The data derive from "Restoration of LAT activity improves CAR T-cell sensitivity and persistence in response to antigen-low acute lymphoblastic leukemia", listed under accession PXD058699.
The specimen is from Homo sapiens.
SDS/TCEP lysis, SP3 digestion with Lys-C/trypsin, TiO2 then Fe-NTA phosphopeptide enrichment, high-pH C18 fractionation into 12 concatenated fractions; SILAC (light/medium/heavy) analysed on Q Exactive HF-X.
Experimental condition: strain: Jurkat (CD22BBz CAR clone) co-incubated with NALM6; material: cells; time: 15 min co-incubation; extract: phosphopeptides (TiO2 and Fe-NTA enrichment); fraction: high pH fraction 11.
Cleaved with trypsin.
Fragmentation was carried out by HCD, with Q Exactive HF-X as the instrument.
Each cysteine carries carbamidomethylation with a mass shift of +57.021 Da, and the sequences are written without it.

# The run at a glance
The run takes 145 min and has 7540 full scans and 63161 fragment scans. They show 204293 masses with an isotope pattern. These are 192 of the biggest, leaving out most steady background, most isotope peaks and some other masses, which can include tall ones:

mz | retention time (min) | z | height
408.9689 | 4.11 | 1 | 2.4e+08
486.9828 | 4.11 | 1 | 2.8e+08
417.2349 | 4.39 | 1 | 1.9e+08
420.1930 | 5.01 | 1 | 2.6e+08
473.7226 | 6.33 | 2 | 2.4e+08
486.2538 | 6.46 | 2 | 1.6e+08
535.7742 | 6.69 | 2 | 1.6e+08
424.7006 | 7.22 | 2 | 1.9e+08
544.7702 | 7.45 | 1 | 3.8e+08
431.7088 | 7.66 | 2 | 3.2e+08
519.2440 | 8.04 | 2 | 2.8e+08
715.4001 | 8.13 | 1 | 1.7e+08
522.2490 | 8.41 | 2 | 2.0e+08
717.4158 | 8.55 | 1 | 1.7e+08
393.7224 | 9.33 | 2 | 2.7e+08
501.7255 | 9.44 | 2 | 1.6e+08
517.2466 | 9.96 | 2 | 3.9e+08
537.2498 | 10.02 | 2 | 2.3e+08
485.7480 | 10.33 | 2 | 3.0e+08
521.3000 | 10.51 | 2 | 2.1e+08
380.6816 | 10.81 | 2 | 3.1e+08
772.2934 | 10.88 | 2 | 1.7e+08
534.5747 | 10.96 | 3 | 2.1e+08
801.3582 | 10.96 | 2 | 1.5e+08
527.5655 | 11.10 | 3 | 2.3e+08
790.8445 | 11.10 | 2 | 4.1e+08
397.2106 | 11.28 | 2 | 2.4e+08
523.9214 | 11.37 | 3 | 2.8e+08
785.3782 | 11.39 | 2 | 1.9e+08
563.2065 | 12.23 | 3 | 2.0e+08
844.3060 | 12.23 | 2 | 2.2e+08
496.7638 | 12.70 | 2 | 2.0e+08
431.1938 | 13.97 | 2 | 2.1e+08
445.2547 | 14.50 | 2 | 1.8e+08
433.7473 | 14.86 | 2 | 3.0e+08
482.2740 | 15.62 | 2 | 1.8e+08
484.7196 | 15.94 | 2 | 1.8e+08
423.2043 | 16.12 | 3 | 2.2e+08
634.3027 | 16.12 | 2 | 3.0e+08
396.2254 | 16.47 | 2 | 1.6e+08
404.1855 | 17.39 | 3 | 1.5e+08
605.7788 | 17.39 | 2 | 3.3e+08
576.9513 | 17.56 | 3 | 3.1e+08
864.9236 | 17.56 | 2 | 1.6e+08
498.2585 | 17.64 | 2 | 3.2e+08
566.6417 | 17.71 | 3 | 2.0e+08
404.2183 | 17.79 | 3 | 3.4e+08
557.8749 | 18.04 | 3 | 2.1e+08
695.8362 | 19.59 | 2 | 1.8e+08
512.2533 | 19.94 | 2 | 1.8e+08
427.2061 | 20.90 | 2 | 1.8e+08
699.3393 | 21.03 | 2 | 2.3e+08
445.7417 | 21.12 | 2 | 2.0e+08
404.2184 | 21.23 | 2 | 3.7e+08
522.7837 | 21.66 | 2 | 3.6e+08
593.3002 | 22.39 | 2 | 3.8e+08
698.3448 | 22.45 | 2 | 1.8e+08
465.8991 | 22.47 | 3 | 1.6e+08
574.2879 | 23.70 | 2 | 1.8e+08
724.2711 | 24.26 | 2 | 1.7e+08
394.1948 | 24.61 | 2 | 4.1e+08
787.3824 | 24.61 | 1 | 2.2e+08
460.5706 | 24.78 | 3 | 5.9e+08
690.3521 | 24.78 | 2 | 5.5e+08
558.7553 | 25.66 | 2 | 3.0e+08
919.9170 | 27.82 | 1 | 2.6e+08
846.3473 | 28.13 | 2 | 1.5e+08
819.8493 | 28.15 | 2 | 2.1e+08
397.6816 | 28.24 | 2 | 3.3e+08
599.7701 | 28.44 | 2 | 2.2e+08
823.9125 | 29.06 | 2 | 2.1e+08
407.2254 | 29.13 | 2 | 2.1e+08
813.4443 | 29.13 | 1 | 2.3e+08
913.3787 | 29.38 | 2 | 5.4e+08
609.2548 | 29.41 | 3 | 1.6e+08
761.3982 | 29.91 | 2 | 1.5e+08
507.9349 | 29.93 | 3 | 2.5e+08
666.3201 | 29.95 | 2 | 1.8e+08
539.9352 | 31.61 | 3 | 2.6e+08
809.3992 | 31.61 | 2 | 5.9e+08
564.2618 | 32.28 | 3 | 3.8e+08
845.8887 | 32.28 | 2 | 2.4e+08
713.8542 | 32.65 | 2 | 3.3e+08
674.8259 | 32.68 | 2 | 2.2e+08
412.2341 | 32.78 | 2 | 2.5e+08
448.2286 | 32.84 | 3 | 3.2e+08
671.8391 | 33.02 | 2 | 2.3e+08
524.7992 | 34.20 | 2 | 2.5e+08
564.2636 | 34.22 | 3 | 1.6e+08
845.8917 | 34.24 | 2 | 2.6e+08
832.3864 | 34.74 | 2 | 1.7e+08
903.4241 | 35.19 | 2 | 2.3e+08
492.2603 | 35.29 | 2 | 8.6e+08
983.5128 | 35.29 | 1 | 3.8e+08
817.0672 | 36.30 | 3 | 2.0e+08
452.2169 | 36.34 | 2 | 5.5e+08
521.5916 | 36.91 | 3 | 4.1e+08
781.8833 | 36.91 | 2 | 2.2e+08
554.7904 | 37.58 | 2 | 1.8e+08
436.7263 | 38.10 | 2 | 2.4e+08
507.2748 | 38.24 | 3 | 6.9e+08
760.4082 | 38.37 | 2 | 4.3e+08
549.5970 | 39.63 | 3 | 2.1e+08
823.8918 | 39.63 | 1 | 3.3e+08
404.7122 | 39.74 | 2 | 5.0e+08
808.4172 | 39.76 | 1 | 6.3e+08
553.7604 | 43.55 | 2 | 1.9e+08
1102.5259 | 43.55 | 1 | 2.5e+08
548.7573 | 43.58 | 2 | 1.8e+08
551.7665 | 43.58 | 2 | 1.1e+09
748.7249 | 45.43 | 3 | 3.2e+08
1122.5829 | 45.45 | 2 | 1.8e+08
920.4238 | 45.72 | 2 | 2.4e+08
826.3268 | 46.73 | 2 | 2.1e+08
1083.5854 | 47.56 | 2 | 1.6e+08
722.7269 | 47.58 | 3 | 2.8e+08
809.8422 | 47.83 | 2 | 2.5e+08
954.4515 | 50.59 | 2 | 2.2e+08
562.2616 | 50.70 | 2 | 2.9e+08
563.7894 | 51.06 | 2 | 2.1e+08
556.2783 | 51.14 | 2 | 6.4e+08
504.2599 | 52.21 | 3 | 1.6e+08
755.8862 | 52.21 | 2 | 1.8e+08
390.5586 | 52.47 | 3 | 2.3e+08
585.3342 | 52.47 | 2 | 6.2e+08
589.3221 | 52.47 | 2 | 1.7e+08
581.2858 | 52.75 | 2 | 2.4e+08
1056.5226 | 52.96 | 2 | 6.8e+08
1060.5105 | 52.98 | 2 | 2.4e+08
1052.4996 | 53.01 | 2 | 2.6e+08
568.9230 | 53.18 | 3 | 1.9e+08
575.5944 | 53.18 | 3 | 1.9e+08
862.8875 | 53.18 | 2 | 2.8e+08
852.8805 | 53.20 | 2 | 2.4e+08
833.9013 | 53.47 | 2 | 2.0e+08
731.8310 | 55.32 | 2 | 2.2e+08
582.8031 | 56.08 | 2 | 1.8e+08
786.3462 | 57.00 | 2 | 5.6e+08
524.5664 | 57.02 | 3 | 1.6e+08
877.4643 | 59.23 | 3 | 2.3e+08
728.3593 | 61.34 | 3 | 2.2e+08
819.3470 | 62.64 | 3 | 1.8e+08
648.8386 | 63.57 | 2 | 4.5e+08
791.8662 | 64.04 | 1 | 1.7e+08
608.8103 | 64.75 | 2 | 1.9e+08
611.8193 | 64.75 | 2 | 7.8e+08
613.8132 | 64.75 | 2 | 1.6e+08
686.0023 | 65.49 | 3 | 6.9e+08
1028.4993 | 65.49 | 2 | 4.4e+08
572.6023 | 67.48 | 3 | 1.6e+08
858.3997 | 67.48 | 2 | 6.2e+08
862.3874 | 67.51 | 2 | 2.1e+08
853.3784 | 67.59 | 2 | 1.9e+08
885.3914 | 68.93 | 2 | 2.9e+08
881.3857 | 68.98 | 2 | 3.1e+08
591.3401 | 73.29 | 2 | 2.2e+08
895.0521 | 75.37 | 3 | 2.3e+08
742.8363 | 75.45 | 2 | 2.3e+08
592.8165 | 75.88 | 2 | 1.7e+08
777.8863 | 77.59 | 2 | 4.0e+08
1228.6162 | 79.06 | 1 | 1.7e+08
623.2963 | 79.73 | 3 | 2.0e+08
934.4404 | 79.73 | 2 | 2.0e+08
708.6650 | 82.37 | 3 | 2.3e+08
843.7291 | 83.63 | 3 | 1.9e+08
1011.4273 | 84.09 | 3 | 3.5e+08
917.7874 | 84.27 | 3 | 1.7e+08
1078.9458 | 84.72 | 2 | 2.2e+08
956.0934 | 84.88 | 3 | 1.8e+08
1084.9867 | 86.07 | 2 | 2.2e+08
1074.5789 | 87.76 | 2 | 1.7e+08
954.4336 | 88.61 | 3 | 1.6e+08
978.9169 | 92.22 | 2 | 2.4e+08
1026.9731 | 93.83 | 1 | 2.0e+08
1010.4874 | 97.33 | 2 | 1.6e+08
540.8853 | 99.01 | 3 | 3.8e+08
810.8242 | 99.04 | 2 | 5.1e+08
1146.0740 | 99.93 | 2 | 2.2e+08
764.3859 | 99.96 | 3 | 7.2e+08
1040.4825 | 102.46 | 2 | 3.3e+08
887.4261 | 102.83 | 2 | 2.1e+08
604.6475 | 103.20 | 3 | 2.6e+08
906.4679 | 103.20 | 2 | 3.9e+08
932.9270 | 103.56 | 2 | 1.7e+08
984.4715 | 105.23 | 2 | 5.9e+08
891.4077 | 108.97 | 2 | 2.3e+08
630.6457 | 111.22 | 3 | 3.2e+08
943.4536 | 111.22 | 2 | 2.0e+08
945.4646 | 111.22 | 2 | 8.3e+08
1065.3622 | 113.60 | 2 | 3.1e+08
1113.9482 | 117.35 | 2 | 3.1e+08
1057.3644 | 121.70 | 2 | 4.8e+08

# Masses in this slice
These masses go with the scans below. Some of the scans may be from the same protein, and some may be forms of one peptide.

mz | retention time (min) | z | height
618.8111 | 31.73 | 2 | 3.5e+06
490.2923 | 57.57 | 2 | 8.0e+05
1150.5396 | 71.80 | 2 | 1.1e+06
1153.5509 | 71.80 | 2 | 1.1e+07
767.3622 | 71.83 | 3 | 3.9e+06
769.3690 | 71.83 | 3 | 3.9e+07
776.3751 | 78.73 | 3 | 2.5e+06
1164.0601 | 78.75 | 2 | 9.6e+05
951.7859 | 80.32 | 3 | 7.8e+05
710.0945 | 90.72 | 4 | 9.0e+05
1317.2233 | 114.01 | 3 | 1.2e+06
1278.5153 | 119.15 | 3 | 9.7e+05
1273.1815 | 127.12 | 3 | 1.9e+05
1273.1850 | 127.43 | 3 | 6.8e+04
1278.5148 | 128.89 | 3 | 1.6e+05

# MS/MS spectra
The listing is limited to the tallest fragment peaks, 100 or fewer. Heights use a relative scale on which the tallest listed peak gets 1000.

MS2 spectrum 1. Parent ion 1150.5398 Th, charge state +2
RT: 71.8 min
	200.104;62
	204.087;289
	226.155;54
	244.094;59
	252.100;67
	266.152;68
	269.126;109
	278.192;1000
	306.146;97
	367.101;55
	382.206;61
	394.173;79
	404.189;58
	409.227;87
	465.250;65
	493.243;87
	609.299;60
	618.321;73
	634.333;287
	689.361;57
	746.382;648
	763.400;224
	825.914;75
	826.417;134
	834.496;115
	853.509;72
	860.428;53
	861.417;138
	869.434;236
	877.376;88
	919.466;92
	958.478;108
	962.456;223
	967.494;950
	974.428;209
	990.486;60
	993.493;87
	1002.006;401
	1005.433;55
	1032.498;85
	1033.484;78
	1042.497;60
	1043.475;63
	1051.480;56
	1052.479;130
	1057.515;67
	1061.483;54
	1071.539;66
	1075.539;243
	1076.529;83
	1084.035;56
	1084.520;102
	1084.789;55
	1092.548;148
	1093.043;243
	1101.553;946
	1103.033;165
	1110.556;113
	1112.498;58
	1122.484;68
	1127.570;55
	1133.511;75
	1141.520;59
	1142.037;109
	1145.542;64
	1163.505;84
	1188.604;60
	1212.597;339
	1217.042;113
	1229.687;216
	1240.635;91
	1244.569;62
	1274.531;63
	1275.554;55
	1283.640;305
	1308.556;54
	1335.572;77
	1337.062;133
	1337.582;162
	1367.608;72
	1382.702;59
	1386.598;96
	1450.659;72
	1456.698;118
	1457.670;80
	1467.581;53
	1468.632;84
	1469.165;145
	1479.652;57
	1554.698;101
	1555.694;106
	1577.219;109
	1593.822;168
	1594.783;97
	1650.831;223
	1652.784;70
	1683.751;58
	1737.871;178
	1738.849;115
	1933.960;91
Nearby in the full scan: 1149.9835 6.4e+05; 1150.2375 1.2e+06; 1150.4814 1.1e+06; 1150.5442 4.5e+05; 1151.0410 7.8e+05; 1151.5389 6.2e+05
Sequence: AQS(+79.97)PVSGPNVAHLTDGATLNDR (very high, 99%)
Explained peaks: 967.494 y19++, 1101.553 precursor-H3PO4++, 746.382 y7, 1002.006 y20-H3PO4++, 1212.597 y11, 1283.640 y12, 1075.539 y10, 869.434 y17++, 962.456 y9, 1650.831 y16, 1737.871 y17, 1593.822 y15, 861.417 y8, 826.417 y16++ isotope, 269.126 b3-H3PO4, 1142.037 precursor-NH3++, 958.478 y19-H2O++, 1555.694 b15 isotope, 1554.698 b15, 919.466 b10-H3PO4, 1240.635 b13-H3PO4, 1933.960 y19, 825.914 y16++, 618.321 y5, 1057.515 y10-H2O, 465.250 b5-H3PO4, 200.104 b2, 609.299 b7-H3PO4, 244.094 int. DGA, 1141.520 precursor-H2O++, 1382.702 y13, 404.189 y3, 689.361 y6, 1127.570 b12-H3PO4, 367.101 b3, 860.428 y17-H2O++

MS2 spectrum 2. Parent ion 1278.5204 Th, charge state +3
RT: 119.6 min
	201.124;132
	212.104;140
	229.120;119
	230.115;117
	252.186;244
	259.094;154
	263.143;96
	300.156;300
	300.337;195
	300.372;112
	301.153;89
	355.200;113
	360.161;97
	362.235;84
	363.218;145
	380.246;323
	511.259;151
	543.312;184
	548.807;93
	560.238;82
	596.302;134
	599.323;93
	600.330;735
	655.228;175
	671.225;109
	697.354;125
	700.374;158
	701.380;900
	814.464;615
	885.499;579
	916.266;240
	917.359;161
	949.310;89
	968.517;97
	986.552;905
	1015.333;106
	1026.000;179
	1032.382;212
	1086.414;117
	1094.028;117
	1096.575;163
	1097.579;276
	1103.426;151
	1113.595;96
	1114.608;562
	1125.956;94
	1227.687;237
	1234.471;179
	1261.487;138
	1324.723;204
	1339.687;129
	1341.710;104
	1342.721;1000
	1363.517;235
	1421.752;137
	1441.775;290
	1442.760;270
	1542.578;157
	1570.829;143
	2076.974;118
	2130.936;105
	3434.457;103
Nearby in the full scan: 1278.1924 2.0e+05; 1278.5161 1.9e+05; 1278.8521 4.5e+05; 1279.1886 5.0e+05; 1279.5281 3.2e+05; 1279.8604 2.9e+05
Sequence: GELMENDQDAM(+15.99)EYS(+79.97)S(+79.97)EEEEVDLQTALTGYQTK(+4.03) (moderate, 75%); else GELMENDQDAM(+15.99)EY(+79.97)S(+79.97)SEEEEVDLQTALTGYQTK(+4.03) (very low, 5%); else GELMENDQDAM(+15.99)EY(+79.97)SS(+79.97)EEEEVDLQTALTGYQTK(+4.03) (very low, 5%)
The doubt is over which residue is modified.
Explained peaks for the leading candidate: 1342.721 y12, 986.552 y9, 701.380 y6, 600.330 y5, 814.464 y7, 885.499 y8, 1114.608 y10, 380.246 y3, 300.156 b3, 1441.775 y13, 1097.579 y10-NH3, 252.186 y2, 1227.687 y11, 1032.382 b9, 1324.723 y12-H2O, 543.312 y4, 917.359 b8, 1542.578 b13, 259.094 int. EE, 1103.426 b10, 363.218 y3-NH3, 1570.829 y14, 212.104 int. QT-H2O, 201.124 int. EV-CO, 229.120 int. EV, 1086.414 b10-NH3, 230.115 int. QT, 548.807 y10-H2O++, 301.153 int. QTA, 362.235 y3-H2O, 560.238 b5

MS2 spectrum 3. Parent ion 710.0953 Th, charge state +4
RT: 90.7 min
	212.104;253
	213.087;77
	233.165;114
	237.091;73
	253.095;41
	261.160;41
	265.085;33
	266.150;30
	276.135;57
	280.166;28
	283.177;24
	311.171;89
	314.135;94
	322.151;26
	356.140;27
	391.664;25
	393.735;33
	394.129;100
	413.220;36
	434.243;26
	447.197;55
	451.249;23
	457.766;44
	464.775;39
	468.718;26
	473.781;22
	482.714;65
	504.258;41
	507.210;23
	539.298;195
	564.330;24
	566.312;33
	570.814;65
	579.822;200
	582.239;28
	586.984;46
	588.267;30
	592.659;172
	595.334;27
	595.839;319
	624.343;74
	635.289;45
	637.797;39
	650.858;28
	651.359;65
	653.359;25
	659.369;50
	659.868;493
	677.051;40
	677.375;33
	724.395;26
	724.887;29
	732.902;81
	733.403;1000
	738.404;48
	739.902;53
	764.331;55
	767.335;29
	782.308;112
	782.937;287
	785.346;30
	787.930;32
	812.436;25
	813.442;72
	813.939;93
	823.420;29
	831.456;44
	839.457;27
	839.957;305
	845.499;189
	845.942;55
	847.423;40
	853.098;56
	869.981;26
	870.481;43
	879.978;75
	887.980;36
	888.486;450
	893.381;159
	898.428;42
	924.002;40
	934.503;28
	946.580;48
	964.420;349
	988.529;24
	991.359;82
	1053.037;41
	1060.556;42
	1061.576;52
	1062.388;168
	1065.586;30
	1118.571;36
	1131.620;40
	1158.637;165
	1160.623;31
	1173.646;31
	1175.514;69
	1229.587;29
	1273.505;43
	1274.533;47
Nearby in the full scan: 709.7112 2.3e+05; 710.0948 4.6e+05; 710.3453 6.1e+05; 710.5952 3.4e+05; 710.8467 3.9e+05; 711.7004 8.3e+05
Sequence: S(+79.97)LPSHMEEAPNVFQLYQR(+6.02)PTSASR(+6.02) (moderate, 80%); else SLPS(+79.97)HMEEAPNVFQLYQR(+6.02)PTSASR(+6.02) (very low, 15%)
The doubt is over which residue is modified.
Explained peaks for the leading candidate: 733.403 y12++, 659.868 y11++, 888.486 y15++, 964.420 b9-H3PO4, 595.839 y10++, 839.957 y14++, 782.937 y13++, 212.104 int. PN, 539.298 y9++, 592.659 y15+++, 893.381 b8-H3PO4, 311.171 int. PNV, 991.359 b8, 879.978 y15-NH3++, 624.343 y6, 1175.514 b11-H3PO4, 482.714 b9-H3PO4++, 651.359 y11-NH3++, 276.135 int. FQ, 853.098 y22+++, 447.197 b8-H3PO4++, 457.766 y8++, 1273.505 b11, 1060.556 y9-NH3, 253.095 a2, 1053.037 y18++, 504.258 b5-H3PO4, 924.002 y16++, 637.797 b12-H3PO4++, 1118.571 y19++, 393.735 y7++, 1173.646 y10-NH3, 588.267 b11-H3PO4++, 724.887 y12-NH3++, 650.858 y11-H2O++, 280.166 b3-H3PO4, 582.239 int. PSHME, 356.140 int. SHM, 724.395 y12-H2O++, 322.151 int. PSH, 988.529 y17++

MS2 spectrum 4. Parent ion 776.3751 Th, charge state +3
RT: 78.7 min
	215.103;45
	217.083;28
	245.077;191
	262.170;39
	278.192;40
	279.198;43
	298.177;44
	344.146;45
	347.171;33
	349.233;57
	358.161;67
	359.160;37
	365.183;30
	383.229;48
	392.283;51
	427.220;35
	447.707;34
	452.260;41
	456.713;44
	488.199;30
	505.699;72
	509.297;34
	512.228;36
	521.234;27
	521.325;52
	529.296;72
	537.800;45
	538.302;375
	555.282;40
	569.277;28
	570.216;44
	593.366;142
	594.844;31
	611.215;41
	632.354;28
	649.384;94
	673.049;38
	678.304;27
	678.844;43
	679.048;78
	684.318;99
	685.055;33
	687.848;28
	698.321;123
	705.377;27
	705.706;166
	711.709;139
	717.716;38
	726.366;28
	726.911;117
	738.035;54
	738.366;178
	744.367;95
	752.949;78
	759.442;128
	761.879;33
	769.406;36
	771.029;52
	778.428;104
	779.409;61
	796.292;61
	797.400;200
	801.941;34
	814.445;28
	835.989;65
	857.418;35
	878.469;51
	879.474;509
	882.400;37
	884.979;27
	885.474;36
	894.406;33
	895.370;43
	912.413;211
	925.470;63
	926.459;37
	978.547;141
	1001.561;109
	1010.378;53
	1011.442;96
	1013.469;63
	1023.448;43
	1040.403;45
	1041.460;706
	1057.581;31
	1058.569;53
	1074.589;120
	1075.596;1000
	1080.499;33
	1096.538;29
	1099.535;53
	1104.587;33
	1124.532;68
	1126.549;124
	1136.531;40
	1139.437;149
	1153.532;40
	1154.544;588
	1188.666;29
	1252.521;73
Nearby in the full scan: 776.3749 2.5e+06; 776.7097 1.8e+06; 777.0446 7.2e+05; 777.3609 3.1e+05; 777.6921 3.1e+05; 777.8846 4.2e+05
Sequence: SSR(+6.02)S(+79.97)YEVDELPVTEQELQK(+4.03) (very low, 35%); else S(+79.97)SR(+6.02)SYEVDELPVTEQELQK(+4.03) (very low, 35%); else SS(+79.97)R(+6.02)SYEVDELPVTEQELQK(+4.03) (very low, 30%)
The doubt is over which residue is modified.
Explained peaks for the leading candidate: 1075.596 y9, 1041.460 b9-H3PO4, 1154.544 b10-H3PO4, 879.474 y7, 538.302 y9++, 912.413 b8-H3PO4, 797.400 b7-H3PO4, 245.077 int. DE, 1139.437 b9, 978.547 y8, 698.321 b6-H3PO4, 778.428 y6, 684.318 int. PVTEQE, 649.384 y5, 1252.521 b10, 529.296 y9-H2O++, 505.699 b8++, 358.161 int. DEL, 796.292 b6, 1058.569 y9-NH3, 521.325 y4, 392.283 y3, 215.103 int. VD, 344.146 int. EVD, 298.177 int. PVT, 456.713 b8-H3PO4++, 570.216 b9++, 895.370 b7, 279.198 y2, 555.282 int. PVTEQ, 262.170 y2-NH3, 359.160 int. TEQ, 427.220 int. PVTE, 1057.581 y9-H2O, 594.844 y10++, 488.199 int. TEQE, 1188.666 y10, 632.354 y5-NH3, 569.277 b5-H3PO4, 217.083 int. DE-CO, 726.366 b13-H3PO4++, 521.234 b9-H3PO4++

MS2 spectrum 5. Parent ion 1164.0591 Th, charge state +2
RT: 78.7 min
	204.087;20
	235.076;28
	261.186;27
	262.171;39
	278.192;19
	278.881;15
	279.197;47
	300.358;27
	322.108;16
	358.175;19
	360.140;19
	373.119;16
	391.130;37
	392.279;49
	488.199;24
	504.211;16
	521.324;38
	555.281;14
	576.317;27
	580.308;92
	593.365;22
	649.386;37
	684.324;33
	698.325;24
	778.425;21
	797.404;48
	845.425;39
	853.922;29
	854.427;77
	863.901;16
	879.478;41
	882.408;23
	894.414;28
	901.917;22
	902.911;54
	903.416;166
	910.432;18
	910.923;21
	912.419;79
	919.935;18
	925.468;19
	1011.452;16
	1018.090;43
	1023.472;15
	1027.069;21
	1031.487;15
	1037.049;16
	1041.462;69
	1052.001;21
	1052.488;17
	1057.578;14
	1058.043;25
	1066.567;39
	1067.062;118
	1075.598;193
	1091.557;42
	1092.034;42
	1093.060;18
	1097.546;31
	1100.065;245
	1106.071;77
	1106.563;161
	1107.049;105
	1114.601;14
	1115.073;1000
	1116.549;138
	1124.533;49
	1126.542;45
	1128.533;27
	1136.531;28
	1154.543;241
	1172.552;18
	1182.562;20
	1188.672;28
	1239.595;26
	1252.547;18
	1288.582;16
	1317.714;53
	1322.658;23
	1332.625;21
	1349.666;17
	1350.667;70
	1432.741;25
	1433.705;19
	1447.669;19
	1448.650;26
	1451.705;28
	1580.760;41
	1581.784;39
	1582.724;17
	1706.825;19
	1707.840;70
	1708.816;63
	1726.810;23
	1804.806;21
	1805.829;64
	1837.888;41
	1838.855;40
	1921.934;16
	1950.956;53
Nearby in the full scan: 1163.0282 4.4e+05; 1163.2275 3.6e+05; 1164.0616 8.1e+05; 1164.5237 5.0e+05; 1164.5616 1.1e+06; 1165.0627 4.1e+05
Sequence: S(+79.97)SR(+6.02)SYEVDELPVTEQELQK(+4.03) (moderate, 75%); else SS(+79.97)R(+6.02)SYEVDELPVTEQELQK(+4.03) (very low, 15%); else SSR(+6.02)S(+79.97)YEVDELPVTEQELQK(+4.03) (very low, 10%)
The doubt is over which residue is modified.
Explained peaks for the leading candidate: 1115.073 precursor-H3PO4++, 1154.543 b10-H3PO4, 1075.598 y9, 912.419 b8-H3PO4, 1350.667 b12-H3PO4, 1041.462 b9-H3PO4, 1708.816 b15-H3PO4, 1317.714 y11, 1950.956 b17-H3PO4, 392.279 y3, 797.404 b7-H3PO4, 279.197 y2, 879.478 y7, 1837.888 b16-H3PO4, 1580.760 b14-H3PO4, 262.171 y2-NH3, 521.324 y4, 649.386 y5, 684.324 int. PVTEQE, 1188.672 y10, 1451.705 b13-H3PO4, 261.186 y2-H2O, 1448.650 b12, 1432.741 y12, 488.199 int. TEQE, 698.325 b6-H3PO4, 778.425 y6, 1037.049 y17++, 555.281 int. PVTEQ, 1057.578 y9-H2O

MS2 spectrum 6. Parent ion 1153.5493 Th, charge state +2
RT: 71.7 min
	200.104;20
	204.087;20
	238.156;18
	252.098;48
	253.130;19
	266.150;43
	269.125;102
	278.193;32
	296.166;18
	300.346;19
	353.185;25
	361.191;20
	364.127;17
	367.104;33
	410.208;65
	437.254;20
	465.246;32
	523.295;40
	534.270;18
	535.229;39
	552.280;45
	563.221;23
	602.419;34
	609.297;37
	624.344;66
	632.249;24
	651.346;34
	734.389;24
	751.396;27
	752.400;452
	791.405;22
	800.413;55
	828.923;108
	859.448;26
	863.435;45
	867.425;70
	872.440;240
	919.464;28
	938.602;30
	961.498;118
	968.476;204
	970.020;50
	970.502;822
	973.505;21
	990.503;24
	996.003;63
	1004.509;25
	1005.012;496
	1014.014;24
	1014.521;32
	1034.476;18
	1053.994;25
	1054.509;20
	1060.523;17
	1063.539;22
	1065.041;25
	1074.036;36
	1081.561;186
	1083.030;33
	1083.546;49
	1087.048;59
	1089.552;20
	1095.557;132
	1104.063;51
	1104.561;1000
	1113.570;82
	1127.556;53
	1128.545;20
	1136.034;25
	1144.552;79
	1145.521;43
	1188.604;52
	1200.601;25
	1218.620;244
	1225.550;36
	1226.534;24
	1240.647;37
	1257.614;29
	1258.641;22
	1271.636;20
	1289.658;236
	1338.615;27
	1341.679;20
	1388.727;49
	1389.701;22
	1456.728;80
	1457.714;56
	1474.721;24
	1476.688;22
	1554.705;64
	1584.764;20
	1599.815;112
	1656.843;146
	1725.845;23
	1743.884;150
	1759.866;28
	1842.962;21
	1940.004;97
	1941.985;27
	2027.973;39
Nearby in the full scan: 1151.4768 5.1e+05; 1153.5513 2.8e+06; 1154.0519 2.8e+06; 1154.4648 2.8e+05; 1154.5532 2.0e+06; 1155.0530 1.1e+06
Compared with scan 1, this peptide measures about 6.02 Da heavier. Recurring here: scan 1's b2, b3 and b15. Shifted by that mass: scan 1's y3 to 410.208, y5 to 624.344, y7 to 752.400, y8 to 867.425, y9 to 968.476.
Sequence: AQS(+79.97)PVSGPNVAHLTDGATLNDR(+6.02) (very high, 99%)
Explained peaks: 1104.561 precursor-H3PO4++, 970.502 y19++, 1005.012 y20-H3PO4++, 752.400 y7, 1218.620 y11, 872.440 y17++, 1289.658 y12, 968.476 y9, 1081.561 y10, 1743.884 y17, 1656.843 y16, 961.498 y19-H2O++, 1599.815 y15, 828.923 y16++, 269.125 b3-H3PO4, 1940.004 y19, 1456.728 b15-H3PO4, 1144.552 precursor-H2O++, 867.425 y8, 624.344 y5, 410.208 y3, 1554.705 b15, 800.413 y15++, 1127.556 b12-H3PO4, 1388.727 y13, 552.280 b6-H3PO4, 863.435 y17-H2O++, 523.295 y4, 2027.973 b21-H3PO4, 535.229 a5, 1240.647 b13-H3PO4, 609.297 b7-H3PO4, 1225.550 b12, 367.104 b3, 465.246 b5-H3PO4, 919.464 b10-H3PO4, 1338.615 b13, 1053.994 y20++, 1200.601 y11-H2O, 990.503 b11-H3PO4, 734.389 y7-H2O, 632.249 b6-H2O, 563.221 b5, 1725.845 y17-H2O, 1063.539 y10-H2O, 791.405 y15-H2O++, 1842.962 y18, 1584.764 b17-H3PO4, 1341.679 b14-H3PO4, 1271.636 y12-H2O, 200.104 b2, 296.166 y2, 364.127 int. S(+79.97)PV

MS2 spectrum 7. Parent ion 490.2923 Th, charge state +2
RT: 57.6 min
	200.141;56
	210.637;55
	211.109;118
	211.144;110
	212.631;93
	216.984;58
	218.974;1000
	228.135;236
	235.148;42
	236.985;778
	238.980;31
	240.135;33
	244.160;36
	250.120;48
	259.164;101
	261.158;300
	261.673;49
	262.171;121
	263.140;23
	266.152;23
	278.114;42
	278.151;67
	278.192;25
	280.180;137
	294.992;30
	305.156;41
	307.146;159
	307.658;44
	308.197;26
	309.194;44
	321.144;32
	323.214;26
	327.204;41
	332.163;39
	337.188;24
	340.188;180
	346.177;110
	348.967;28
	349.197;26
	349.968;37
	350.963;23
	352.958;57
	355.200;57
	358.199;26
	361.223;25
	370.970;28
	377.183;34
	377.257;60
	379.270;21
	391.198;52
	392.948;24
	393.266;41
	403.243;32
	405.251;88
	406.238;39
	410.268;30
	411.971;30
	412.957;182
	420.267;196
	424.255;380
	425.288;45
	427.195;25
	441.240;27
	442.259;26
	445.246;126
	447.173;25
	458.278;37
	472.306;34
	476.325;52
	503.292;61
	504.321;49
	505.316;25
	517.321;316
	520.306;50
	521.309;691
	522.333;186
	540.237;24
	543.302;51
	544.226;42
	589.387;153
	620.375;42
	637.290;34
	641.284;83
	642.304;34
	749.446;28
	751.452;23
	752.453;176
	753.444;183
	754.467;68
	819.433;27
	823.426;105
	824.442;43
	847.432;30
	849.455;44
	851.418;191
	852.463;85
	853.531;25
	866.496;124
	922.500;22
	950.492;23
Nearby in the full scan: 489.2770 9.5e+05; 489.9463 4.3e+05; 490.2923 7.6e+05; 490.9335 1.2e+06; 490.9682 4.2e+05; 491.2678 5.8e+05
Sequence: LNYVPLEK(+4.03) (moderate, 75%)
Explained peaks: 228.135 b2, 752.453 y6, 589.387 y5, 280.180 y2, 866.496 y7, 262.171 y2-H2O, 211.109 b2-NH3, 200.141 a2, 391.198 b3, 393.266 y3, 472.306 y4-H2O

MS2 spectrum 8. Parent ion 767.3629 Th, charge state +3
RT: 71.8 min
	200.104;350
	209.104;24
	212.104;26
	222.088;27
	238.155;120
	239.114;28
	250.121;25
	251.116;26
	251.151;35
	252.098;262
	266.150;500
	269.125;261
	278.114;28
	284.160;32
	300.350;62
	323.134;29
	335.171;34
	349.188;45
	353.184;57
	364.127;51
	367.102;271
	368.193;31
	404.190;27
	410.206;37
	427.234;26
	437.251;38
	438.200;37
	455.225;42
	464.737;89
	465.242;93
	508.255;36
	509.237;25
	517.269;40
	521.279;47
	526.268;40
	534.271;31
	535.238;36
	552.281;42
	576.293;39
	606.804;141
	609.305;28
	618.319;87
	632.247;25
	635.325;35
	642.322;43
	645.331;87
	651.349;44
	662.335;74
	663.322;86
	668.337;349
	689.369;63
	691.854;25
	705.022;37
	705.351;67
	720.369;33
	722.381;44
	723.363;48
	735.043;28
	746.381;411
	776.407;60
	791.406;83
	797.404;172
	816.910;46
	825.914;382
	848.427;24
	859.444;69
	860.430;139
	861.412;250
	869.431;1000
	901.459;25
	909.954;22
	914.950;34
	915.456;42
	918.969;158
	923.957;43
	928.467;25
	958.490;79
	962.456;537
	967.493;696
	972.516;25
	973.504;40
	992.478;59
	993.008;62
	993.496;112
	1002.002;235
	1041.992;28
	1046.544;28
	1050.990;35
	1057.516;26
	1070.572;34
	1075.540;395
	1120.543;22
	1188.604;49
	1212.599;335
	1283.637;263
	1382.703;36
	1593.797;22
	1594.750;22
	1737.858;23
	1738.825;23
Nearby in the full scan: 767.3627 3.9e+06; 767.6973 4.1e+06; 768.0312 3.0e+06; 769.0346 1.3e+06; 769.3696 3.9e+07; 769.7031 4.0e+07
Same neutral mass as scan 1, in a different charge state and at about the same time. The peaks in common include that scan's y11, y12, y13, y15, y16++, y17, y17++ and y19++.
Sequence: AQS(+79.97)PVSGPNVAHLTDGATLNDR (very high, 99%)
Explained peaks: 869.431 y17++, 967.493 y19++, 962.456 y9, 266.150 int. PVS-H2O, 746.381 y7, 1075.540 y10, 825.914 y16++, 200.104 b2, 1212.599 y11, 367.102 b3, 1283.637 y12, 269.125 b3-H3PO4, 861.412 y8, 1002.002 y20-H3PO4++, 797.404 y15++, 918.969 y18++, 606.804 y11++, 860.430 y17-H2O++, 465.242 b5-H3PO4, 618.319 y5, 645.331 y19+++, 958.490 y19-H2O++, 364.127 int. S(+79.97)PV, 816.910 y16-H2O++, 642.322 y12++, 552.281 b6-H3PO4, 517.269 y4, 1382.703 y13, 251.151 int. HL, 1050.990 y20++, 284.160 int. PVS, 368.193 int. GPNV, 609.305 b7-H3PO4, 1041.992 y20-H2O++, 404.190 y3, 212.104 int. PN, 632.247 b6-H2O, 691.854 y13++, 209.104 int. AH, 1737.858 y17, 1593.797 y15, 909.954 y18-H2O++

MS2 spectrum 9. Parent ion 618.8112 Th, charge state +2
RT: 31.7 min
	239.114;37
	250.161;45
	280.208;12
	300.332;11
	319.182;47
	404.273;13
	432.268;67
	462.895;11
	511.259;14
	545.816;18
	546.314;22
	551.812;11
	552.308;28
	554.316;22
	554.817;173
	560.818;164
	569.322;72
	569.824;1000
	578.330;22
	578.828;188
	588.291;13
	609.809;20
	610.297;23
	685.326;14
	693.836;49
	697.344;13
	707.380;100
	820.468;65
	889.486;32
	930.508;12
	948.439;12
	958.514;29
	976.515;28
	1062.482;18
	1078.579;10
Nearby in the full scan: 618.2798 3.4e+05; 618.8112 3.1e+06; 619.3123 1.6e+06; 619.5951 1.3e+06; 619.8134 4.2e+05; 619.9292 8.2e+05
Sequence: R(+6.02)SS(+79.97)LPVSNER(+6.02) (high, 95%)
Explained peaks: 569.824 precursor-H3PO4++, 707.380 y6, 432.268 b4-H3PO4, 820.468 y7, 319.182 b3-H3PO4, 250.161 b2, 889.486 y8-H3PO4, 958.514 b9-H3PO4, 976.515 y9-H3PO4, 610.297 precursor-NH3++, 609.809 precursor-H2O++, 511.259 y4

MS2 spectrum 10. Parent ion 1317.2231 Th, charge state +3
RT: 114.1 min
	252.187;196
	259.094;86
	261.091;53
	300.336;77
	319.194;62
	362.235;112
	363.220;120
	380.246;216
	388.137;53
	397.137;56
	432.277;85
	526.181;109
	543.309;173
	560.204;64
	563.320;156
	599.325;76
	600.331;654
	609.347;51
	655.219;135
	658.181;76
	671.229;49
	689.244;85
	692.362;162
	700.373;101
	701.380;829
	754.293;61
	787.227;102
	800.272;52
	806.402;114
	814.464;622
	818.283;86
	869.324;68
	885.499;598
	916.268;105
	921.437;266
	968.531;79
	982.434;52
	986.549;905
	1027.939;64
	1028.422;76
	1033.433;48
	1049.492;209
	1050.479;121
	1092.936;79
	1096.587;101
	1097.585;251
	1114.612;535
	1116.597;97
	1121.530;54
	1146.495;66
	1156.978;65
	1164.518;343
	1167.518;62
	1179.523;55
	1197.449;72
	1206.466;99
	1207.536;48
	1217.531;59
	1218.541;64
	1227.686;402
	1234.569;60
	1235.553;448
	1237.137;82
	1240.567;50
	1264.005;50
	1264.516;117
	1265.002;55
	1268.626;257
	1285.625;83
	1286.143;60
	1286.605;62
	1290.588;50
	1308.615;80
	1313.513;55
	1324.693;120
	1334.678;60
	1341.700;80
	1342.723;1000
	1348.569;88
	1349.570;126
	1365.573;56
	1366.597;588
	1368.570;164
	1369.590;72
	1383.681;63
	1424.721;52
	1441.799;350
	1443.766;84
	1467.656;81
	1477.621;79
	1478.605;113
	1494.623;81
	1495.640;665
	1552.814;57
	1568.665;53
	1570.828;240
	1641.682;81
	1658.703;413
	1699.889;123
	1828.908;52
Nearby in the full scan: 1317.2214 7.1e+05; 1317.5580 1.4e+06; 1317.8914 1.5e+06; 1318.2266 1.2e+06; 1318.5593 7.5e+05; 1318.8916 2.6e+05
Sequence: K(+4.03)GELMENDQDAMEYS(+79.97)S(+79.97)EEEEVDLQTALTGYQTK(+4.03) (high, 85%); else K(+4.03)GELMENDQDAMEY(+79.97)SS(+79.97)EEEEVDLQTALTGYQTK(+4.03) (very low, 5%); else K(+4.03)GELMENDQDAMEY(+79.97)S(+79.97)SEEEEVDLQTALTGYQTK(+4.03) (very low, 5%)
The doubt is over which residue is modified.
Explained peaks for the leading candidate: 1342.723 y12, 986.549 y9, 701.380 y6, 1495.640 b13, 600.331 y5, 814.464 y7, 885.499 y8, 1366.597 b12, 1114.612 y10, 1235.553 b11, 1658.703 b14, 1227.686 y11, 1441.799 y13, 1164.518 b10, 921.437 b8, 1097.585 y10-NH3, 1570.828 y14, 380.246 y3, 1049.492 b9, 252.187 y2, 543.309 y4, 692.362 b6, 563.320 b5, 1349.570 b12-NH3, 1699.889 y15, 1324.693 y12-H2O, 363.220 y3-NH3, 806.402 b7, 1478.605 b13-NH3, 362.235 y3-H2O, 1096.587 y10-H2O, 259.094 int. EE, 432.277 b4, 1641.682 b14-NH3, 968.531 y9-H2O, 1477.621 b13-H2O, 1146.495 y19++, 1218.541 b11-NH3, 319.194 b3, 1217.531 b11-H2O, 1552.814 y14-H2O, 261.091 int. ME, 388.137 int. EEE, 1828.908 y16

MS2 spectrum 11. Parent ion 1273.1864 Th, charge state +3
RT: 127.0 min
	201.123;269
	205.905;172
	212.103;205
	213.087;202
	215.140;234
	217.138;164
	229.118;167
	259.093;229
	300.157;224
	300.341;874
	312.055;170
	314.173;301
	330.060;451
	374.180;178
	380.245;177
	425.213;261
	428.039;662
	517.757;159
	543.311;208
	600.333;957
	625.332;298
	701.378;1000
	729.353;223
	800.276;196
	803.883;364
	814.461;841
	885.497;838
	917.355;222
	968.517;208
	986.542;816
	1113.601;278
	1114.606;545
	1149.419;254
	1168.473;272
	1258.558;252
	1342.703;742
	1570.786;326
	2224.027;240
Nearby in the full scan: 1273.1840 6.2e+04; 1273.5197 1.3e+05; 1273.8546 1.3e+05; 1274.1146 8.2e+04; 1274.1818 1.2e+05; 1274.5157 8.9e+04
Against scan 10, this peptide measures about 132.11 Da lighter. Recurring here: that scan's y4, y5, y6, y7, y8, y9, y10 and y12.
Sequence: GELMENDQDAMEYS(+79.97)S(+79.97)EEEEVDLQTALTGYQTK(+4.03) (moderate, 65%); else GELMENDQDAMEY(+79.97)S(+79.97)SEEEEVDLQTALTGYQTK(+4.03) (very low, 10%); else GELMENDQDAMEY(+79.97)SS(+79.97)EEEEVDLQTALTGYQTK(+4.03) (very low, 10%)
The doubt is over which residue is modified.
Explained peaks for the leading candidate: 701.378 y6, 600.333 y5, 814.461 y7, 885.497 y8, 986.542 y9, 1342.703 y12, 1114.606 y10, 201.123 int. EV-CO, 215.140 int. LT, 259.093 int. EE, 300.157 b3, 917.355 b8, 968.517 y9-H2O, 543.311 y4, 380.245 y3, 229.118 int. EV

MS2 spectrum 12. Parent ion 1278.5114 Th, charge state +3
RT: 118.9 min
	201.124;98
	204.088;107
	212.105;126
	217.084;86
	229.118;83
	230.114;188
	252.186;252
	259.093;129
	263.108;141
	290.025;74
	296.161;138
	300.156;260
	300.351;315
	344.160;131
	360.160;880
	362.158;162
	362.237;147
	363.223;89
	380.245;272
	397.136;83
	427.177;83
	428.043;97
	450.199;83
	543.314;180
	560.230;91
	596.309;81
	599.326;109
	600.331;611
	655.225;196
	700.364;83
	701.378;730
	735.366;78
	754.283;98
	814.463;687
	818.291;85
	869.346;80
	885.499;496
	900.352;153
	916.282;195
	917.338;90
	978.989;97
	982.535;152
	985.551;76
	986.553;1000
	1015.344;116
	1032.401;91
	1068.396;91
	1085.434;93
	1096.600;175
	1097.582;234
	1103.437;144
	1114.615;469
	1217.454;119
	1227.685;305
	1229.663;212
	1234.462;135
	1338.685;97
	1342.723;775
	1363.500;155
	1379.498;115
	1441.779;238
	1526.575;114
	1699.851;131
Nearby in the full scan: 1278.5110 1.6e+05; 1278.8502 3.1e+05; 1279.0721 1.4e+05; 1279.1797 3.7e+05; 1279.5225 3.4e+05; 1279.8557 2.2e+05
Relative to scan 10, this peptide measures about 116.14 Da lighter. The peaks in common include scan 10's y6, y7, y8, y9, y10, y11, y12 and y13. Moved by the same mass: that scan's b13 to 1379.498 (b12 here).
Sequence: GELMENDQDAM(+15.99)EYS(+79.97)S(+79.97)EEEEVDLQTALTGYQTK(+4.03) (moderate, 70%); else GELMENDQDAM(+15.99)EY(+79.97)S(+79.97)SEEEEVDLQTALTGYQTK(+4.03) (very low, 15%); else GELMENDQDAM(+15.99)EY(+79.97)SS(+79.97)EEEEVDLQTALTGYQTK(+4.03) (very low, 15%)
The doubt is over which residue is modified.
Explained peaks for the leading candidate: 986.553 y9, 1342.723 y12, 701.378 y6, 814.463 y7, 600.331 y5, 885.499 y8, 1114.615 y10, 1227.685 y11, 380.245 y3, 300.156 b3, 252.186 y2, 1441.779 y13, 1097.582 y10-NH3, 230.114 int. QT, 543.314 y4, 1096.600 y10-H2O, 900.352 b8-NH3, 362.237 y3-H2O, 1103.437 b10, 1699.851 y15, 259.093 int. EE, 212.105 int. QT-H2O, 1379.498 b12, 201.124 int. EV-CO, 1085.434 b10-H2O, 560.230 b5, 1032.401 b9, 363.223 y3-NH3, 450.199 int. TGYQ, 229.118 int. EV

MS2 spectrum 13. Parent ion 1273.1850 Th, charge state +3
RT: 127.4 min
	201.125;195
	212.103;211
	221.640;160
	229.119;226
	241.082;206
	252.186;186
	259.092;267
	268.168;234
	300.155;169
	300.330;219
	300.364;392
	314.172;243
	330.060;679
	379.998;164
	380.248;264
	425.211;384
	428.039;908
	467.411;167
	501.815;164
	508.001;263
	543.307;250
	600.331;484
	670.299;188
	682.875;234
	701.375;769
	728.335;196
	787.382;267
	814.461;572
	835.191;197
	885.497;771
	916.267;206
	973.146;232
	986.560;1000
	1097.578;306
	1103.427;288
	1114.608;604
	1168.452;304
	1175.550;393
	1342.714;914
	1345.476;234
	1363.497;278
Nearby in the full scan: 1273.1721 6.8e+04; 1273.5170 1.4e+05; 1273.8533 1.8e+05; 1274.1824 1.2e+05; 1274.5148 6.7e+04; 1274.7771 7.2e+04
Relative to scan 10, this peptide measures about 132.11 Da lighter. Shared peaks include scan 10's y4, y5, y6, y7, y8, y9, y10 and y12. Shifted by that mass: that scan's b4 to 300.155 (b3 here), b11 to 1103.427 (b10 here), b13 to 1363.497 (b12 here).
Sequence: GELMENDQDAMEYS(+79.97)S(+79.97)EEEEVDLQTALTGYQTK(+4.03) (moderate, 65%); else GELMENDQDAMEY(+79.97)SS(+79.97)EEEEVDLQTALTGYQTK(+4.03) (very low, 10%); else GELMENDQDAMEY(+79.97)S(+79.97)SEEEEVDLQTALTGYQTK(+4.03) (very low, 10%)
The doubt is over which residue is modified.
Explained peaks for the leading candidate: 986.560 y9, 1342.714 y12, 885.497 y8, 701.375 y6, 1114.608 y10, 814.461 y7, 600.331 y5, 1097.578 y10-NH3, 1103.427 b10, 1363.497 b12, 259.092 int. EE, 380.248 y3, 543.307 y4, 229.119 int. EV, 241.082 int. EE-H2O, 201.125 int. EV-CO, 252.186 y2, 300.155 b3

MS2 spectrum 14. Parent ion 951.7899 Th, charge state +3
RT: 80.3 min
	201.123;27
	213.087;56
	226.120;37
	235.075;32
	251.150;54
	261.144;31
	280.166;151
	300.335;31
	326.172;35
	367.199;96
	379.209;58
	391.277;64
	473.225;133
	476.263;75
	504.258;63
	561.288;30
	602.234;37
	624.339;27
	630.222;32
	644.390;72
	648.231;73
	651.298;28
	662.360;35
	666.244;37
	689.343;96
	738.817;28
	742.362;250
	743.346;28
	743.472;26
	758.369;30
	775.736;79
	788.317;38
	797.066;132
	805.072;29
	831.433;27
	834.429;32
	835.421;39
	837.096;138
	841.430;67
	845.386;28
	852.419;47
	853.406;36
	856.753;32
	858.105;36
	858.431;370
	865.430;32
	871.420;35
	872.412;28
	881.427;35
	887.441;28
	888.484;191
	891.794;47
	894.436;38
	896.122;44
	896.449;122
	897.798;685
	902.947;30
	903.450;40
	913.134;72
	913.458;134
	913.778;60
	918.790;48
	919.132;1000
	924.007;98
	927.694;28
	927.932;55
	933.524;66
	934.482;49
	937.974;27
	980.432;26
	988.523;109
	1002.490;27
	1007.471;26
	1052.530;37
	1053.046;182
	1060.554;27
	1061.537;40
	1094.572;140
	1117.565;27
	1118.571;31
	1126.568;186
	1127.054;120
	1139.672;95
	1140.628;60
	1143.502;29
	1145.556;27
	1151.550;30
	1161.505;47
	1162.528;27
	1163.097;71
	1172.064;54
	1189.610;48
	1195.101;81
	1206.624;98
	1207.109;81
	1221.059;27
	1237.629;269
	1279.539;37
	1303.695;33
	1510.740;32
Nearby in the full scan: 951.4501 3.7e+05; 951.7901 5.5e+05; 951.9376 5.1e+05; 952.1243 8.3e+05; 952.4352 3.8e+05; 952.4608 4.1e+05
Sequence: S(+79.97)LPSHM(+15.99)EEAPNVFQLYQR(+6.02)PTSASR(+6.02) (low, 50%); else SLPS(+79.97)HM(+15.99)EEAPNVFQLYQR(+6.02)PTSASR(+6.02) (very low, 35%)
The doubt is over which residue is modified.
Explained peaks for the leading candidate: 919.132 precursor-H3PO4+++, 858.431 y22+++, 888.484 y15++, 1126.568 y19++, 1053.046 y18++, 280.166 b3-H3PO4, 1094.572 y19-CH4SO++, 896.449 y23+++ isotope, 988.523 y17++, 924.007 y16++, 367.199 b4-H3PO4, 1195.101 y20++, 1163.097 y20-CH4SO++, 504.258 b5-H3PO4, 896.122 y23+++, 602.234 b5, 651.298 b6-H3PO4, 1117.565 y19-H2O++, 831.433 y14-NH3++, 1060.554 y9-NH3, 624.339 y6, 980.432 b9-H3PO4

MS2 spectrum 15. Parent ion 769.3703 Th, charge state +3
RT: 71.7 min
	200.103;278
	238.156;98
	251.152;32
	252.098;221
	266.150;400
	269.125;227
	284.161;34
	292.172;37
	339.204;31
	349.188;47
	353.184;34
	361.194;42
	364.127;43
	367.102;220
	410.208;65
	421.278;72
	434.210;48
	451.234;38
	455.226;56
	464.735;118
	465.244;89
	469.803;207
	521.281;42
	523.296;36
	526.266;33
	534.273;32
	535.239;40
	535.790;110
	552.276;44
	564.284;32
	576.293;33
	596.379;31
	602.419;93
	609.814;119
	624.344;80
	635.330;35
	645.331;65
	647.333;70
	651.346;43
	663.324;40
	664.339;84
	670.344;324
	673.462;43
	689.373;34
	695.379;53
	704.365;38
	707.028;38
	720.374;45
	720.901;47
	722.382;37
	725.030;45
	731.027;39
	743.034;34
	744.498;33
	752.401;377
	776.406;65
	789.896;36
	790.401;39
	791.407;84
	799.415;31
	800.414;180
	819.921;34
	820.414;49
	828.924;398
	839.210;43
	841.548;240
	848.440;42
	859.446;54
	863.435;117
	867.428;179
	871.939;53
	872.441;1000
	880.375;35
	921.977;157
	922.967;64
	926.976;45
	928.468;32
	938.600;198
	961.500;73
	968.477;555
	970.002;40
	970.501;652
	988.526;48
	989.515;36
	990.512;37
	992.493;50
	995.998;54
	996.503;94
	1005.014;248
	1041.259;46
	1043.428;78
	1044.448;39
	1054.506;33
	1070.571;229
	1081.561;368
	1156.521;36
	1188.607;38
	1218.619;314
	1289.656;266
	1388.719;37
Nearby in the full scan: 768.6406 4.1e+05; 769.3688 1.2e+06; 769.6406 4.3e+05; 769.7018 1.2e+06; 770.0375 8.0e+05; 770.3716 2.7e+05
Same neutral mass as scan 6, at another charge and at about the same time. Recurring here: scan 6's y10, y11, y12, y13, y15++, y16++, y17++ and y19++.
Sequence: AQS(+79.97)PVSGPNVAHLTDGATLNDR(+6.02) (very high, 99%)
Explained peaks: 872.441 y17++, 970.501 y19++, 968.477 y9, 266.150 int. PVS-H2O, 828.924 y16++, 752.401 y7, 1081.561 y10, 1218.619 y11, 200.103 b2, 1289.656 y12, 1005.014 y20-H3PO4++, 269.125 b3-H3PO4, 367.102 b3, 800.414 y15++, 867.428 y8, 921.977 y18++, 609.814 y11++, 863.435 y17-H2O++, 465.244 b5-H3PO4, 791.407 y15-H2O++, 624.344 y5, 961.500 y19-H2O++, 647.333 y19+++, 410.208 y3, 645.331 y12++, 695.379 y6, 820.414 y16-NH3++, 552.276 b6-H3PO4, 364.127 int. S(+79.97)PV, 1388.719 y13, 523.296 y4, 819.921 y16-H2O++, 284.161 int. PVS, 251.152 int. HL, 564.284 b12-H3PO4++

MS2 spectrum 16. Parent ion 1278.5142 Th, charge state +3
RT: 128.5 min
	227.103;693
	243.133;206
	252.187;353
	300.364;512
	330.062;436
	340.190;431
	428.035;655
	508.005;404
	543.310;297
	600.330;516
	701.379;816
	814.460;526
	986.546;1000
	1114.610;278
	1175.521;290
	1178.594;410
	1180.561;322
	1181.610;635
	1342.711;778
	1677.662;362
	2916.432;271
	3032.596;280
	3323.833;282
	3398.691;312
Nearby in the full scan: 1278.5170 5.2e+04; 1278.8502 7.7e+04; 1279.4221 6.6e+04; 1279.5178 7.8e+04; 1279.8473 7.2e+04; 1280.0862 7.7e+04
Relative to scan 10, the neutral mass is about 116.13 Da lighter. Shared peaks include that scan's y2, y4, y5, y6, y7, y9, y10 and y12.
Sequence: GELM(+15.99)ENDQDAMEYS(+79.97)S(+79.97)EEEEVDLQTALTGYQTK(+4.03) (low, 60%); else GELM(+15.99)ENDQDAMEY(+79.97)S(+79.97)SEEEEVDLQTALTGYQTK(+4.03) (very low, 10%); else GELMENDQDAM(+15.99)EY(+79.97)S(+79.97)SEEEEVDLQTALTGYQTK(+4.03) (very low, 10%); else GELM(+15.99)ENDQDAMEY(+79.97)SS(+79.97)EEEEVDLQTALTGYQTK(+4.03) (very low, 10%)
The doubt is over which residue is modified.
Explained peaks for the leading candidate: 986.546 y9, 701.379 y6, 1342.711 y12, 814.460 y7, 600.330 y5, 252.187 y2, 543.310 y4, 1114.610 y10, 243.133 int. EL

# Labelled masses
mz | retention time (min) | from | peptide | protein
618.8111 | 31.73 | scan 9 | R(+6.02)SS(+79.97)LPVSNER(+6.02) | VPS13D
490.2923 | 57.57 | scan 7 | LNYVPLEK(+4.03) (uncertain) | DDX46, if the peptide is right
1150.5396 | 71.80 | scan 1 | AQS(+79.97)PVSGPNVAHLTDGATLNDR | VPS13D
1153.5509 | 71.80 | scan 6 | AQS(+79.97)PVSGPNVAHLTDGATLNDR(+6.02) | VPS13D
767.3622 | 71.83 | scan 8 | AQS(+79.97)PVSGPNVAHLTDGATLNDR | VPS13D
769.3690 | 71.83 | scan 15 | AQS(+79.97)PVSGPNVAHLTDGATLNDR(+6.02) | VPS13D
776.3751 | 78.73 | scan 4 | SSR(+6.02)S(+79.97)YEVDELPVTEQELQK(+4.03) (site uncertain) | VPS13D
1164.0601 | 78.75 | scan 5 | S(+79.97)SR(+6.02)SYEVDELPVTEQELQK(+4.03) (site uncertain) | VPS13D
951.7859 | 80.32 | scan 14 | S(+79.97)LPSHM(+15.99)EEAPNVFQLYQR(+6.02)PTSASR(+6.02) (site uncertain) | VPS13D
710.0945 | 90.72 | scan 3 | S(+79.97)LPSHMEEAPNVFQLYQR(+6.02)PTSASR(+6.02) (site uncertain) | VPS13D
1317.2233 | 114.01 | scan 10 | K(+4.03)GELMENDQDAMEYS(+79.97)S(+79.97)EEEEVDLQTALTGYQTK(+4.03) (site uncertain) | DDX46
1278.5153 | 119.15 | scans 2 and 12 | GELMENDQDAM(+15.99)EYS(+79.97)S(+79.97)EEEEVDLQTALTGYQTK(+4.03) (site uncertain) | DDX46
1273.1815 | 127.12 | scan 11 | GELMENDQDAMEYS(+79.97)S(+79.97)EEEEVDLQTALTGYQTK(+4.03) (site uncertain) | DDX46
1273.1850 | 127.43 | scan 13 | GELMENDQDAMEYS(+79.97)S(+79.97)EEEEVDLQTALTGYQTK(+4.03) (site uncertain) | DDX46
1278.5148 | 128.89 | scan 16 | GELM(+15.99)ENDQDAMEYS(+79.97)S(+79.97)EEEEVDLQTALTGYQTK(+4.03) (site uncertain) | DDX46

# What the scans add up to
- Scans 1, 3, 4, 5, 6, 8, 9, 14 and 15: 4 peptides of Intermembrane lipid transfer protein VPS13D (VPS13D, Q5THJ4). These scans cover residues 1040-1061, 1724-1747, 2453-2462 and 3799-3817 of its 4388 residues.
- Scans 2, 10, 11, 12, 13 and 16: 2 peptides of Probable ATP-dependent RNA helicase DDX46 (DDX46, Q7L014). These scans cover residues 281-313 of its 1031 residues. Scan 7 may belong here too.